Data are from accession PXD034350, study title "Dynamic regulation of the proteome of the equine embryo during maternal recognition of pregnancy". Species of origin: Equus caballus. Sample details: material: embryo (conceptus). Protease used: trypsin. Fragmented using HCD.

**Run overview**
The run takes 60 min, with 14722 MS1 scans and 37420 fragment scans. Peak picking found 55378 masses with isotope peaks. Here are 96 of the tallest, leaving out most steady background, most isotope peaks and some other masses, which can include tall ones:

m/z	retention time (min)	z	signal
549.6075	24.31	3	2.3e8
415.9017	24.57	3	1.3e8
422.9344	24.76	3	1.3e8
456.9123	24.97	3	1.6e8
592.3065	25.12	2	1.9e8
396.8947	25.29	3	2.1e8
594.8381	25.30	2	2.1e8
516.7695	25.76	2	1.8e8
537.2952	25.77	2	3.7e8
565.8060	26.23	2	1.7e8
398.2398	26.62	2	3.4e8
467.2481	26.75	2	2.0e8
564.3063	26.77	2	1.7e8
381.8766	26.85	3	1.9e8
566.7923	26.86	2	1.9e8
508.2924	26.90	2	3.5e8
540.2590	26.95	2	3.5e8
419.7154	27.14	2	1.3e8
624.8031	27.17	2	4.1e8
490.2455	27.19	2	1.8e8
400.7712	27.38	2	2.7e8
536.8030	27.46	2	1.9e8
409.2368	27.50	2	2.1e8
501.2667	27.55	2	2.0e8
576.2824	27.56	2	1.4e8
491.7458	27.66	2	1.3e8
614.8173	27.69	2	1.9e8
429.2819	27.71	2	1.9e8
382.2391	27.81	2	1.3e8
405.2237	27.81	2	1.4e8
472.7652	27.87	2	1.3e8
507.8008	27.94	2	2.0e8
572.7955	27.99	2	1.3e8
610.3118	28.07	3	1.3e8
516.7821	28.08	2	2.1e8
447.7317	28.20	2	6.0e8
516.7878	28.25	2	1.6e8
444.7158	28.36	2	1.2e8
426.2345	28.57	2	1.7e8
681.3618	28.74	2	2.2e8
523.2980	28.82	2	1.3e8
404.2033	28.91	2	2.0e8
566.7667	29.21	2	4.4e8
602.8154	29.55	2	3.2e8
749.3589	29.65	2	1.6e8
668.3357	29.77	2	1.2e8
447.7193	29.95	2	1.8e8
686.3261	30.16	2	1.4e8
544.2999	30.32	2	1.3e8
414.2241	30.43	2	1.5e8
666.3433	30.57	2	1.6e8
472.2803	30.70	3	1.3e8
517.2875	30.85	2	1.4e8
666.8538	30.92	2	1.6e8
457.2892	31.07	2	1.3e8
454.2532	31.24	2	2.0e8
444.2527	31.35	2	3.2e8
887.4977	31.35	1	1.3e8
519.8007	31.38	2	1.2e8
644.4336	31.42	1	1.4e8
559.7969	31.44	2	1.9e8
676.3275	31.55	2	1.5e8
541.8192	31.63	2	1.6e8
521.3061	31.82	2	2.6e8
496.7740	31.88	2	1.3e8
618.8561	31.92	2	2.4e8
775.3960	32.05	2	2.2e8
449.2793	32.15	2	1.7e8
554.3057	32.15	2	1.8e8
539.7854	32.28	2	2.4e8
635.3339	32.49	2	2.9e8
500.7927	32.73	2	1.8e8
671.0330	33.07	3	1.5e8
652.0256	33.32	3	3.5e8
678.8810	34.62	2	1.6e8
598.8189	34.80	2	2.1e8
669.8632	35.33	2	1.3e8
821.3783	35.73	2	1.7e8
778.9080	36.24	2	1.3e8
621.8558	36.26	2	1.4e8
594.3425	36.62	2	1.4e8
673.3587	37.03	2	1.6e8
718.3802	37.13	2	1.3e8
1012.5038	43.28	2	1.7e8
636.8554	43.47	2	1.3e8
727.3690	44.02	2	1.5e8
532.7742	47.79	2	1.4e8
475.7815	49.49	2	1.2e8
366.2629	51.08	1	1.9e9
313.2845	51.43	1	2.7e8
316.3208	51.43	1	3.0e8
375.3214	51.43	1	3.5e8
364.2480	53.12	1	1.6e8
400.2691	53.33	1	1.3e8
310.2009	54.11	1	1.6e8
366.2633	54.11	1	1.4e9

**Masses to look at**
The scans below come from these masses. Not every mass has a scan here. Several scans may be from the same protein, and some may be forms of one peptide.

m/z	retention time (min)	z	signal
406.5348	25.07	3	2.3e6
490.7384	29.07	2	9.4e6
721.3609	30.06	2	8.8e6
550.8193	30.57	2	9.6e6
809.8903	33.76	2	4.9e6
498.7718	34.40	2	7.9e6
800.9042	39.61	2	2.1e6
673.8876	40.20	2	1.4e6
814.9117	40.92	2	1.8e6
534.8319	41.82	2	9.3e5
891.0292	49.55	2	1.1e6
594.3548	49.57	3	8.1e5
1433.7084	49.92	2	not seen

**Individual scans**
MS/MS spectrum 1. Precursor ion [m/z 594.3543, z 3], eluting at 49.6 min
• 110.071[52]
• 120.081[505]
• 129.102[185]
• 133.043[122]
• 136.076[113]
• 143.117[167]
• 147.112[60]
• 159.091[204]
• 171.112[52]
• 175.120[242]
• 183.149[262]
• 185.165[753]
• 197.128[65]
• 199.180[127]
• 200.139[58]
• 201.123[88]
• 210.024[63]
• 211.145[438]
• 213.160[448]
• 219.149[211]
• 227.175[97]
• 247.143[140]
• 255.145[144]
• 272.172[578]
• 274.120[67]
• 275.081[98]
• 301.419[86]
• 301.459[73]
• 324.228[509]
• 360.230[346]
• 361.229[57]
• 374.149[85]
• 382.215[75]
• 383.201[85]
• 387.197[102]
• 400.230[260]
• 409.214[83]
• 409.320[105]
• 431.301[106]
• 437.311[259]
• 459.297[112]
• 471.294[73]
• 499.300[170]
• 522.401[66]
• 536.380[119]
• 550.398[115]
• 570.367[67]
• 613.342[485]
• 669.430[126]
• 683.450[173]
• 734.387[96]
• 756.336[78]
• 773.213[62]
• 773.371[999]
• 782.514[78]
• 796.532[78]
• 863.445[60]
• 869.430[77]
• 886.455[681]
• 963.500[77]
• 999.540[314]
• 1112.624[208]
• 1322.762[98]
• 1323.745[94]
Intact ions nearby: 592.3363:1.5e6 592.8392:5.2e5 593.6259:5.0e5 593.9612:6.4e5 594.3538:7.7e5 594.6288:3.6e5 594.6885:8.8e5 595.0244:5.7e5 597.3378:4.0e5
Fragment annotation: 120.081: immonium F; 133.043: immonium C(cam); 175.120: y1+; 183.149: internal-PL-CO; 185.165: a2+; 197.128: internal-VP; 199.180: internal-LL-CO; 211.145: internal-PL; 213.160: b2+; 219.149: internal-VF-CO; 227.175: internal-LL; 247.143: internal-VF; 255.145: y2-NH3+; 272.172: y2+; 274.120: internal-LC[Carbamidomethyl]; 275.081: internal-C[Carbamidomethyl]N; 324.228: internal-PLL; 360.230: b3+; 374.149: internal-C[Carbamidomethyl]NV; 383.201: y3-NH3+; 400.230: y3+; 431.301: a4+; 437.311: internal-PLLL; 459.297: b4+; 499.300: y4+; 550.398: internal-PLLLL; 613.342: y5+; 669.430: b6+; 773.371: y6+; 782.514: b7+; 869.430: y7-NH3+; 886.455: y7+; 999.540: y8+; 1112.624: y9+; 1322.762: y11+
Peptide call: LVFVPLLLLC[Carbamidomethyl]NVQPR
Chance of being right: 99%
Lower-ranked matches: nothing close
Source protein: Solute carrier family 29 member 1 (SLC29A1, A0A3Q2HRQ8)

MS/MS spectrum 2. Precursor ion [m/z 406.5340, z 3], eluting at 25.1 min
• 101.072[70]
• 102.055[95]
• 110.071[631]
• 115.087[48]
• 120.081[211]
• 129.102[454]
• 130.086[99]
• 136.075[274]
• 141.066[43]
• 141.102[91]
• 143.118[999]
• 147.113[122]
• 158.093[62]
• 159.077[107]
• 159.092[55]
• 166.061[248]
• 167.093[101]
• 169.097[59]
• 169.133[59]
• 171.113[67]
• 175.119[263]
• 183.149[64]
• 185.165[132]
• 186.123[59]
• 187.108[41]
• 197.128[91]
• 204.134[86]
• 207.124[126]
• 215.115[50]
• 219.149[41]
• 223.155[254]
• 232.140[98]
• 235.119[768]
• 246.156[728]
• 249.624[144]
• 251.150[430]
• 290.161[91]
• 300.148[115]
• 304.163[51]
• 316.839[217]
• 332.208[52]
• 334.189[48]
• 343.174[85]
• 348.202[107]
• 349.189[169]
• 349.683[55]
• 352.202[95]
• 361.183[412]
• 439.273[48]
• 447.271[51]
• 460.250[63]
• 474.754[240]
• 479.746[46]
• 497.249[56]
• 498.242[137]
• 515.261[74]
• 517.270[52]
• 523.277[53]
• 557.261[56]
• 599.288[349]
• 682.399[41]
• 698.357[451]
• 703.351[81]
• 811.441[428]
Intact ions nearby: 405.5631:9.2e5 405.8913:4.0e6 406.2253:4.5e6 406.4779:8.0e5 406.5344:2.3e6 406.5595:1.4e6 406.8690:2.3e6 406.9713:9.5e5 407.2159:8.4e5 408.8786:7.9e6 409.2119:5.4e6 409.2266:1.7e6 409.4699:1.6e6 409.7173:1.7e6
Fragment annotation: 102.055: immonium E; 110.071: immonium H; 136.075: immonium Y; 158.093: y1-NH3+; 175.119: y1+; 223.155: a2+; 251.150: b2+; 334.189: b3-H2O+; 343.174: y2-H2O+; 352.202: b3+; 361.183: y2+; 460.250: y3+; 497.249: b4-H2O+; 515.261: b4+
Peptide call: HLTYENVE[Carbamidomethyl]R
Chance of being right: 75%
Lower-ranked matches: nothing close
Source protein: small monomeric GTPase (RAB11A, K9KCI9), if the peptide is right

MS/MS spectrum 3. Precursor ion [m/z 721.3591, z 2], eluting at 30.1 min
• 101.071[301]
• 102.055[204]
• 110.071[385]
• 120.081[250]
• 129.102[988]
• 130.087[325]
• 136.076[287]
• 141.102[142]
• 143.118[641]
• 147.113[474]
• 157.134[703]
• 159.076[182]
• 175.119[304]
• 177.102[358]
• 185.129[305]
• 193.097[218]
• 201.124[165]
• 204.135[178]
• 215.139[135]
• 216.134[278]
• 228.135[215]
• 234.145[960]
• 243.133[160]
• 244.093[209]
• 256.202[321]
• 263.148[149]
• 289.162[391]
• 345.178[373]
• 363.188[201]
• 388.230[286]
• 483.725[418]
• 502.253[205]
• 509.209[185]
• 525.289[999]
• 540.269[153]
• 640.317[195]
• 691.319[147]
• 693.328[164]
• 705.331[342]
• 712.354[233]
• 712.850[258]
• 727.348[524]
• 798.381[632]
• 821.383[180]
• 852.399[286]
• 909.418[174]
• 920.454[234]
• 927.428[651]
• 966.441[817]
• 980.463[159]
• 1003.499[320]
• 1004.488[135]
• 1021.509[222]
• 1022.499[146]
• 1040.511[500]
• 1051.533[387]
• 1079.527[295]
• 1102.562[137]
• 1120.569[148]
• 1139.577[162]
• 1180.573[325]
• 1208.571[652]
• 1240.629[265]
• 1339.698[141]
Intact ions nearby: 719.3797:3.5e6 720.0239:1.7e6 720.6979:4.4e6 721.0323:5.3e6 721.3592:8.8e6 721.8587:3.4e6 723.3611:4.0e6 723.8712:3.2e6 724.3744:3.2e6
Fragment annotation: 102.055: immonium E; 120.081: immonium F; 129.102: y1-H2O+; 130.087: y1-NH3+; 147.113: y1+; 177.102: a1+; 216.134: y2-H2O+; 234.145: y2+; 345.178: y3-H2O+; 363.188: y3+; 483.725: b7++; 540.269: b8++; 705.331: b5+; 712.354: precursor-H2O++; 712.850: precursor-NH3++; 852.399: b6+; 966.441: b7+; 980.463: y8+; 1051.533: a8+; 1079.527: b8+; 1180.573: a9+; 1208.571: b9+
Peptide call: [Carbamidomethyl]-FTRNEFNLESK
Chance of being right: 45%
Lower-ranked matches: FTRNE[Carbamidomethyl]FNLESK (prob. 20%)
The fragments leave the site open.
Source protein: small monomeric GTPase (RAB11A, K9KCI9), if the peptide is right

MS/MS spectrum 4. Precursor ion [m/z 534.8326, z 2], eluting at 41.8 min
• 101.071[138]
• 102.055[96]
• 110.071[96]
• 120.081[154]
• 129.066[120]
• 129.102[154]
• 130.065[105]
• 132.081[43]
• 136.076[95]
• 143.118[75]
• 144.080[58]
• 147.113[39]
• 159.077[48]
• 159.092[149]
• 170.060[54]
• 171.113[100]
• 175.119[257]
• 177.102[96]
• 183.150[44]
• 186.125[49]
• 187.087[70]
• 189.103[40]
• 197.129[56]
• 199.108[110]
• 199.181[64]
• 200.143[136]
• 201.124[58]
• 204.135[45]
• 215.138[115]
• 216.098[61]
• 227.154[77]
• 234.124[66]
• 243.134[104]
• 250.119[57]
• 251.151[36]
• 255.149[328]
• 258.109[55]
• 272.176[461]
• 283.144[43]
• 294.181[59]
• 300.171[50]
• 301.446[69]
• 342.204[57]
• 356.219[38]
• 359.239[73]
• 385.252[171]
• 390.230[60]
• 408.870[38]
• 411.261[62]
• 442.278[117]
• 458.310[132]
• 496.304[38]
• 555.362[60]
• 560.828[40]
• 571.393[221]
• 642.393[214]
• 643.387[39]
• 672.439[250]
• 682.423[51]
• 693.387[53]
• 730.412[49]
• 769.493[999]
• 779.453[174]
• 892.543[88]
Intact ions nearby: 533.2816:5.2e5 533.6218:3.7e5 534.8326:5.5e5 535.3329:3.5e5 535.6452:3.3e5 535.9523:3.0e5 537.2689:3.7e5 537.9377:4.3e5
Fragment annotation: 159.092: immonium W; 175.119: y1+; 272.176: a2+; 300.171: b2+; 359.239: y3+; 385.252: y7++; 411.261: internal-PTLV; 458.310: y4+; 571.393: y5+; 672.439: y6+; 769.493: y7+
Peptide call: WLPTLVLAR
Chance of being right: 99%
Lower-ranked matches: nothing close
Source protein: Solute carrier family 29 member 1 (SLC29A1, A0A3Q2HRQ8)

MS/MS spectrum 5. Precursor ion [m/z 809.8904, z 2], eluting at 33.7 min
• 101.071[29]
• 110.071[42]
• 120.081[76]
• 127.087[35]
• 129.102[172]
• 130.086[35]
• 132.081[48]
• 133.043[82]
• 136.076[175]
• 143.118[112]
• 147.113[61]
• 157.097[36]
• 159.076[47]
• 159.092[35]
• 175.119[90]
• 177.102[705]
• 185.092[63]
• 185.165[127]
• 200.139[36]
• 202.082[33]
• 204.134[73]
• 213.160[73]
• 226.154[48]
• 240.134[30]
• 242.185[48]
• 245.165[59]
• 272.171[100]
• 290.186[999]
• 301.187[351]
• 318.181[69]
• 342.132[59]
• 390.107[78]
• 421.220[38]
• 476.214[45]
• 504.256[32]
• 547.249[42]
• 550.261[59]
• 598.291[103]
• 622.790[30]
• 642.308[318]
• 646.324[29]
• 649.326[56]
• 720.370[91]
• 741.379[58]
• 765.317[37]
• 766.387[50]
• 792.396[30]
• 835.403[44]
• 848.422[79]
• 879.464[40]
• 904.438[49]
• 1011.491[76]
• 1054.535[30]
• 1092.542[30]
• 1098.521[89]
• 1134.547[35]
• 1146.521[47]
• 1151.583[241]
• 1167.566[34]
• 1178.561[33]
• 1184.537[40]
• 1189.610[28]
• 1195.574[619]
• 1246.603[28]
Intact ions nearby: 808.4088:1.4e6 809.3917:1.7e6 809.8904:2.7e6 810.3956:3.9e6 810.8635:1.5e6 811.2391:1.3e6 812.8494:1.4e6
Fragment annotation: 129.102: y1-H2O+; 130.086: y1-NH3+; 133.043: immonium C(cam); 136.076: immonium Y; 147.113: y1+; 185.165: a2+; 213.160: b2+; 226.154: y2-H2O+; 642.308: y5+; 741.379: y6+; 904.438: y7+; 1246.603: y11+
Peptide call: VLC[Carbamidomethyl]GGDLYVPED[Carbamidomethyl]PK
Chance of being right: 15%
Lower-ranked matches: VLC[Carbamidomethyl]GGDLYVPE[Carbamidomethyl]DPK (prob. 15%)
The fragments leave the site open.
Source protein: 4-trimethylaminobutyraldehyde dehydrogenase (A0A9L0S1T3), if the peptide is right

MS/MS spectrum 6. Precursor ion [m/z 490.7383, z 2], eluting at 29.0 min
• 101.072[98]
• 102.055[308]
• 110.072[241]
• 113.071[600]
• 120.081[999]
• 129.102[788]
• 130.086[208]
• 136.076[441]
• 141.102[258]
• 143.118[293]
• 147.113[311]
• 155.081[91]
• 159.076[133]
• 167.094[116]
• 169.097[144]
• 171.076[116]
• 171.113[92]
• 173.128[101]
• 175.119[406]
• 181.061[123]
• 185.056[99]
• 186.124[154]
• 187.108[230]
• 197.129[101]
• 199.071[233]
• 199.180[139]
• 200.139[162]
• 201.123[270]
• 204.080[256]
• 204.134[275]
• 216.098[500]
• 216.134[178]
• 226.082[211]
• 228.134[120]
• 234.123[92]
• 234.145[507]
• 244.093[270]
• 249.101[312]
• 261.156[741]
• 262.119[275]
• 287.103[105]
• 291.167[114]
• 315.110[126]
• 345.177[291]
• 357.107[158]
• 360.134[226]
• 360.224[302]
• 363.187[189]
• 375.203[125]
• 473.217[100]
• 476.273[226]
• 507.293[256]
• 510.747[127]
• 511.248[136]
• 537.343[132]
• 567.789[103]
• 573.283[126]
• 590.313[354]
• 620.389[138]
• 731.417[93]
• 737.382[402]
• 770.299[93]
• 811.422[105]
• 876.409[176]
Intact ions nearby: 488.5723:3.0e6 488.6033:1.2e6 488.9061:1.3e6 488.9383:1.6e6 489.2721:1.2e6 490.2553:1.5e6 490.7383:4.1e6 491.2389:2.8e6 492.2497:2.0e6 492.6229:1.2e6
Fragment annotation: 102.055: immonium E; 120.081: immonium F; 129.102: y1-H2O+; 130.086: y1-NH3+; 147.113: y1+; 216.098: a2+; 216.134: y2-H2O+; 226.082: b2-H2O+; 234.145: y2+; 244.093: b2+; 345.177: y3-H2O+; 363.187: y3+; 375.203: internal-FNL; 476.273: y4+; 573.283: y5-NH3+; 590.313: y5+; 737.382: y6+
Peptide call: NEFNLESK
Chance of being right: 99%
Lower-ranked matches: nothing close
Source protein: small monomeric GTPase (RAB11A, K9KCI9)

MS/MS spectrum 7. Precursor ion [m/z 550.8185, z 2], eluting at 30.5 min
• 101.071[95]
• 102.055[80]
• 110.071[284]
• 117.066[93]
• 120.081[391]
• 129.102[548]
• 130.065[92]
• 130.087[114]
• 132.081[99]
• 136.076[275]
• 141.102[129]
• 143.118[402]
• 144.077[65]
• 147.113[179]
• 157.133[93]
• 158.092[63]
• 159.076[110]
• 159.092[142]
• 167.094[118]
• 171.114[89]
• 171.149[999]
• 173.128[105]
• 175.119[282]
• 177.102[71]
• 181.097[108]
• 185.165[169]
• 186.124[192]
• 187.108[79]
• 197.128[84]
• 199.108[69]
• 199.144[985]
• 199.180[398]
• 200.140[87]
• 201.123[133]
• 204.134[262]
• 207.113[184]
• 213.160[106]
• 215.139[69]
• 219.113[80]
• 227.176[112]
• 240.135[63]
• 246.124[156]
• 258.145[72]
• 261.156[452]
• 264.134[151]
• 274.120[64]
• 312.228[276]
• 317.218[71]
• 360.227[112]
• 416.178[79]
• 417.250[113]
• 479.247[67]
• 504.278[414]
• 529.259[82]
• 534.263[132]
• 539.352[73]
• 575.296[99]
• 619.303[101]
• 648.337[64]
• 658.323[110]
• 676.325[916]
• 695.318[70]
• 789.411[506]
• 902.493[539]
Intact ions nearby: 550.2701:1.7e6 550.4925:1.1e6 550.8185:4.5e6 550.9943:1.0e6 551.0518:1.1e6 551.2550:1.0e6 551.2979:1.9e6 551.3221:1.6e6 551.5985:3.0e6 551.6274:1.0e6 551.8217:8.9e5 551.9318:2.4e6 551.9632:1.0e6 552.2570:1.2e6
Fragment annotation: nothing assigned
Peptide call: not identified

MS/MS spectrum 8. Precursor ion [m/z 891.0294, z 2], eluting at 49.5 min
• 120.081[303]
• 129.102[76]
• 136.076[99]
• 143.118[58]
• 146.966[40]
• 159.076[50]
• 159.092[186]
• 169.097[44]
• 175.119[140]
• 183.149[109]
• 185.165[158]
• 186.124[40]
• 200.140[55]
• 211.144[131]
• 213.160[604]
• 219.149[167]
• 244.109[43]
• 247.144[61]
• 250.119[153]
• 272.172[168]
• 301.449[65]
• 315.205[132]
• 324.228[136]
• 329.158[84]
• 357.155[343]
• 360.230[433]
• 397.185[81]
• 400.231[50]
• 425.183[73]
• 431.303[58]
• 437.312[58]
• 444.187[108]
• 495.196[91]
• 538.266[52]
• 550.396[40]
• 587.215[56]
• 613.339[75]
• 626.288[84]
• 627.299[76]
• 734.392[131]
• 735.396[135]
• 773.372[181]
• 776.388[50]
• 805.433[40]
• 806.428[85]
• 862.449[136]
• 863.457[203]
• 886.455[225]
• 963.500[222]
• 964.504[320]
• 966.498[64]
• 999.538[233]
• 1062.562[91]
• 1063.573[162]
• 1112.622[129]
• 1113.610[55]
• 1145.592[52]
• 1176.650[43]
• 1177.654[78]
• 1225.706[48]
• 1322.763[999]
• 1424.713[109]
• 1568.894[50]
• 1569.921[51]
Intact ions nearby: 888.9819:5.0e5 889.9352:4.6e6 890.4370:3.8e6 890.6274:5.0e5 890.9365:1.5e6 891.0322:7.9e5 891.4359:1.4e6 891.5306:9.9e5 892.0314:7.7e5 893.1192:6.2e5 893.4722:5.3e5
Same neutral mass as scan 1, at another charge and at about the same time. Recurring here: that scan's y2+, y3+, y5+, y6+, y7+, y8+, y9+ and y11+.
Fragment annotation: 120.081: immonium F; 175.119: y1+; 183.149: internal-PL-CO; 185.165: a2+; 211.144: internal-PL; 213.160: b2+; 219.149: internal-VF-CO; 247.144: internal-VF; 272.172: y2+; 324.228: internal-PLL; 360.230: b3+; 400.231: y3+; 437.312: internal-PLLL; 550.396: internal-PLLLL; 613.339: y5+; 773.372: y6+; 886.455: y7+; 999.538: y8+; 1112.622: y9+; 1225.706: y10+; 1322.763: y11+; 1568.894: y13+
Peptide call: LVFVPLLLLC[Carbamidomethyl]NVQPR
Chance of being right: 99%
Lower-ranked matches: nothing close
Source protein: Solute carrier family 29 member 1 (SLC29A1, A0A3Q2HRQ8)

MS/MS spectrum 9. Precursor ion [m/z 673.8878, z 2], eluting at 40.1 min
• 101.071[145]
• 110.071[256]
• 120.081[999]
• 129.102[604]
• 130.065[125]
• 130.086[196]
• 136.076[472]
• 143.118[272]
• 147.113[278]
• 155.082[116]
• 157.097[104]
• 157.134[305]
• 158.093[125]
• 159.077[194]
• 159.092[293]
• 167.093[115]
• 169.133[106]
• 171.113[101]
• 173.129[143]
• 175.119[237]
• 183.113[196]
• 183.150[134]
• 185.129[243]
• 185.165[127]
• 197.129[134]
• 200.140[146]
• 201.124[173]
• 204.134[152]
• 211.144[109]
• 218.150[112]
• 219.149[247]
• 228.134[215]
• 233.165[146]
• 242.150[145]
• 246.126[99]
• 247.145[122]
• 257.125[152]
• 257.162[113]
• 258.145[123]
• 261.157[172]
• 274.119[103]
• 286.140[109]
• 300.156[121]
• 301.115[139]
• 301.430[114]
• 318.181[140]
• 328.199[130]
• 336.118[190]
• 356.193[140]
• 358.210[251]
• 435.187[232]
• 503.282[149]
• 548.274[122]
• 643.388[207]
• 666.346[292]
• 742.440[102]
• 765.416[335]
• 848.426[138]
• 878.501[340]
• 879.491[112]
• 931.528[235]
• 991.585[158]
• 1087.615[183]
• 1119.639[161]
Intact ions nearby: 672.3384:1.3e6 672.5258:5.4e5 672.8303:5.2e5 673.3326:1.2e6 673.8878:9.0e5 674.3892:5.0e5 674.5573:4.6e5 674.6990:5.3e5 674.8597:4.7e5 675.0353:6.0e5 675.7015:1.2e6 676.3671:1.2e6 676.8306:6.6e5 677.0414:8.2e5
Fragment annotation: 101.071: a2+; 129.102: y1-H2O+; 130.086: y1-NH3+; 136.076: immonium Y; 147.113: y1+; 200.140: a3+; 201.124: y2-NH3+; 218.150: y2+; 228.134: b3+; 242.150: internal-GAL; 328.199: a5+; 356.193: b5+; 435.187: internal-VYD[Carbamidomethyl]; 503.282: y4+; 548.274: internal-LVYD[Carbamidomethyl]; 666.346: y5+; 765.416: y6+; 878.501: y7+; 991.585: y8+; 1119.639: y10+
Peptide call: GAVGALLVYD[Carbamidomethyl]IAK
Chance of being right: 75%
Lower-ranked matches: nothing close
Source protein: small monomeric GTPase (RAB11A, K9KCI9), if the peptide is right

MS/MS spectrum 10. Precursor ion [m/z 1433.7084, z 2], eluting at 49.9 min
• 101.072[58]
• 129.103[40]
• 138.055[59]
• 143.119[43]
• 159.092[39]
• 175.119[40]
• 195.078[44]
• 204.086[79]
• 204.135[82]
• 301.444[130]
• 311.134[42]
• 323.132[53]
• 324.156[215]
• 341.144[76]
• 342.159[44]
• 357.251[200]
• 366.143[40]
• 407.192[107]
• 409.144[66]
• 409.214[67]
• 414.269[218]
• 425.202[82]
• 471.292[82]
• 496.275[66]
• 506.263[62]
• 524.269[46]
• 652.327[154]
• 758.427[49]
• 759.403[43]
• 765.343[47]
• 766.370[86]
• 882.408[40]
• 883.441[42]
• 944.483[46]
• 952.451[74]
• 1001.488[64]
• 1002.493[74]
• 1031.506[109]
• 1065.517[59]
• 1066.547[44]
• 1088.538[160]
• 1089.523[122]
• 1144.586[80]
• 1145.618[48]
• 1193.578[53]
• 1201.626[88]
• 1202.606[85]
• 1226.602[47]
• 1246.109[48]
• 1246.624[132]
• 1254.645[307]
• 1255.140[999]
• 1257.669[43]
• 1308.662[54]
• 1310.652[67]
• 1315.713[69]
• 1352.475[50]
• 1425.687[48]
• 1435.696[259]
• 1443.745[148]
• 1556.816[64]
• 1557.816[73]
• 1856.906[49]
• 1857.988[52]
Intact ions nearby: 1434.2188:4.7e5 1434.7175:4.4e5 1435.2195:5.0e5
Fragment annotation: 101.072: immonium Q; 129.103: y1-H2O+; 159.092: immonium W; 324.156: internal-PPE; 341.144: b3-H2O+; 357.251: y3+; 425.202: internal-PPET; 471.292: y4+; 524.269: internal-PPETV; 652.327: internal-PPETVQ; 758.427: y6+; 765.343: b7-H2O+; 882.408: b8+; 944.483: y7+; 1001.488: y8+; 1002.493: y8+ isotope; 1088.538: y9+; 1201.626: y10+; 1246.109: y21-NH3++; 1254.645: y21++; 1443.745: y12+; 1556.816: y13+; 1557.816: y13+ isotope
Peptide call: ETQPPETVQNWIELLSGE[Carbamidomethyl]TWNPLK
Chance of being right: 35%
Lower-ranked matches: nothing close
Source protein: Golgi phosphoprotein 3 (GOLPH3, A0A5F5Q0I9), if the peptide is right

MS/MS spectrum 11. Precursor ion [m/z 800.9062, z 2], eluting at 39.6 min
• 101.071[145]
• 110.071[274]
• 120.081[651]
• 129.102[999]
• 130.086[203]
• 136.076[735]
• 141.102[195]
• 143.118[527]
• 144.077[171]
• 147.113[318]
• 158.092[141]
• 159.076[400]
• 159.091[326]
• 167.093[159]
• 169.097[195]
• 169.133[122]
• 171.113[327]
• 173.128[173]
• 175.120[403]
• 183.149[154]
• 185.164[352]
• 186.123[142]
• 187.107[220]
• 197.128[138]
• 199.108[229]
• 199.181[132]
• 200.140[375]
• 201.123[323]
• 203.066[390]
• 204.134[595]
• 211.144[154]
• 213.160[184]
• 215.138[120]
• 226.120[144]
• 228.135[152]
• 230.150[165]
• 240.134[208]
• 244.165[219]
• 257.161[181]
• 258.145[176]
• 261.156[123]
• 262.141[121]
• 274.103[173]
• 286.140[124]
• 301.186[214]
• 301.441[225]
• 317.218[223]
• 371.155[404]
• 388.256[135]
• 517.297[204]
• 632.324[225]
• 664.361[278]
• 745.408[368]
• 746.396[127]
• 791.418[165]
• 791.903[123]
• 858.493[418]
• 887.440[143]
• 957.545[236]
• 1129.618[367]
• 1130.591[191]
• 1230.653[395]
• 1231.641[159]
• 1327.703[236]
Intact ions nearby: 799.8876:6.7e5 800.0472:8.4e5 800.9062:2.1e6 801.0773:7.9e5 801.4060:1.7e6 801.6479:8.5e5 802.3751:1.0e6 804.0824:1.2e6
Fragment annotation: nothing assigned
Peptide call: no peptide assigned

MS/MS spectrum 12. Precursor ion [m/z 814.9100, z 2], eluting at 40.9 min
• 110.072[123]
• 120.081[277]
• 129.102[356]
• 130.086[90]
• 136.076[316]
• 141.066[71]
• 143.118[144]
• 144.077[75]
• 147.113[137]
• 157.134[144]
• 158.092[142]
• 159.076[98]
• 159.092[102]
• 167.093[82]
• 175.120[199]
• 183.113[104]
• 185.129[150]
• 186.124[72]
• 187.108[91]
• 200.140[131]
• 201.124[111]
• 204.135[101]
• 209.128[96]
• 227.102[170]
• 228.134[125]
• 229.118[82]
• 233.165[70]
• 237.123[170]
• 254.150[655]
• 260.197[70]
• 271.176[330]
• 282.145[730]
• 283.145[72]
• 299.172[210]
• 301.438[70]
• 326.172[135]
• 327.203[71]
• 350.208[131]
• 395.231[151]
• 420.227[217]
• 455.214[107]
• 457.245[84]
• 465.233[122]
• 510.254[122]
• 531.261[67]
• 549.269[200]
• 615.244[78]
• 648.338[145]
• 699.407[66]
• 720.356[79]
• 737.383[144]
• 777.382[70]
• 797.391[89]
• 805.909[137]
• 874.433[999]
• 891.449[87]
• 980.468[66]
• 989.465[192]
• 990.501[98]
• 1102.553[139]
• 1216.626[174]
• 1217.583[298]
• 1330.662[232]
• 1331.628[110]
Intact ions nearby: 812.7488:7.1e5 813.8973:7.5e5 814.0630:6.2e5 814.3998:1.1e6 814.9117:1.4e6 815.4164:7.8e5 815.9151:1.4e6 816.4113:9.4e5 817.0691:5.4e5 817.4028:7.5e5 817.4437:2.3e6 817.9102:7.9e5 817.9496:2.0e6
Fragment annotation: 129.102: y1-H2O+; 130.086: y1-NH3+; 147.113: y1+; 158.092: a1+; 201.124: internal-LD-CO; 227.102: internal-PE; 229.118: internal-LD; 260.197: y2+; 271.176: a2+; 282.145: b2-NH3+; 299.172: b2+; 326.172: internal-LDP; 395.231: b3-NH3+; 420.227: y3+; 455.214: internal-LDPE; 510.254: b4-NH3+; 531.261: y4-H2O+; 549.269: y4+; 615.244: internal-PEVEC[Carbamidomethyl]; 648.338: y5+; 737.383: b6-H2O+; 777.382: y6+; 805.909: precursor-H2O++; 874.433: y7+; 989.465: y8+; 1102.553: y9+; 1330.662: y11+
Peptide call: [Carbamidomethyl]-QLLDLDPEVEC[Carbamidomethyl]LK
Chance of being right: 30%
Lower-ranked matches: nothing close
Source protein: Golgi phosphoprotein 3 (GOLPH3, A0A5F5Q0I9), if the peptide is right

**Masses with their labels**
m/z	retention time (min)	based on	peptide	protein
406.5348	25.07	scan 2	HLTYENVE[Carbamidomethyl]R (uncertain)	RAB11A, if the peptide is right
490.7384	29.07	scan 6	NEFNLESK	RAB11A
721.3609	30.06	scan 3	[Carbamidomethyl]-FTRNEFNLESK (only a guess)	RAB11A, if the peptide is right
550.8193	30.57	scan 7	unknown	-
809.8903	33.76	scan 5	VLC[Carbamidomethyl]GGDLYVPED[Carbamidomethyl]PK (only a guess)	4-trimethylaminobutyraldehyde dehydrogenase (A0A9L0S1T3), if the peptide is right
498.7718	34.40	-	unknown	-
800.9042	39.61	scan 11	unknown	-
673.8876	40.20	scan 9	GAVGALLVYD[Carbamidomethyl]IAK (uncertain)	RAB11A, if the peptide is right
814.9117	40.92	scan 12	[Carbamidomethyl]-QLLDLDPEVEC[Carbamidomethyl]LK (only a guess)	GOLPH3, if the peptide is right
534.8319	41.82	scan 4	WLPTLVLAR	SLC29A1
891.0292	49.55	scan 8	LVFVPLLLLC[Carbamidomethyl]NVQPR	SLC29A1
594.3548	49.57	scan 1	LVFVPLLLLC[Carbamidomethyl]NVQPR	SLC29A1
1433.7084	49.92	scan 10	ETQPPETVQNWIELLSGE[Carbamidomethyl]TWNPLK (only a guess)	GOLPH3, if the peptide is right

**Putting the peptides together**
- Scans 1, 4 and 8: 2 peptides of Solute carrier family 29 member 1 (SLC29A1, A0A3Q2HRQ8). These scans cover residues 452-475 of its 548 residues.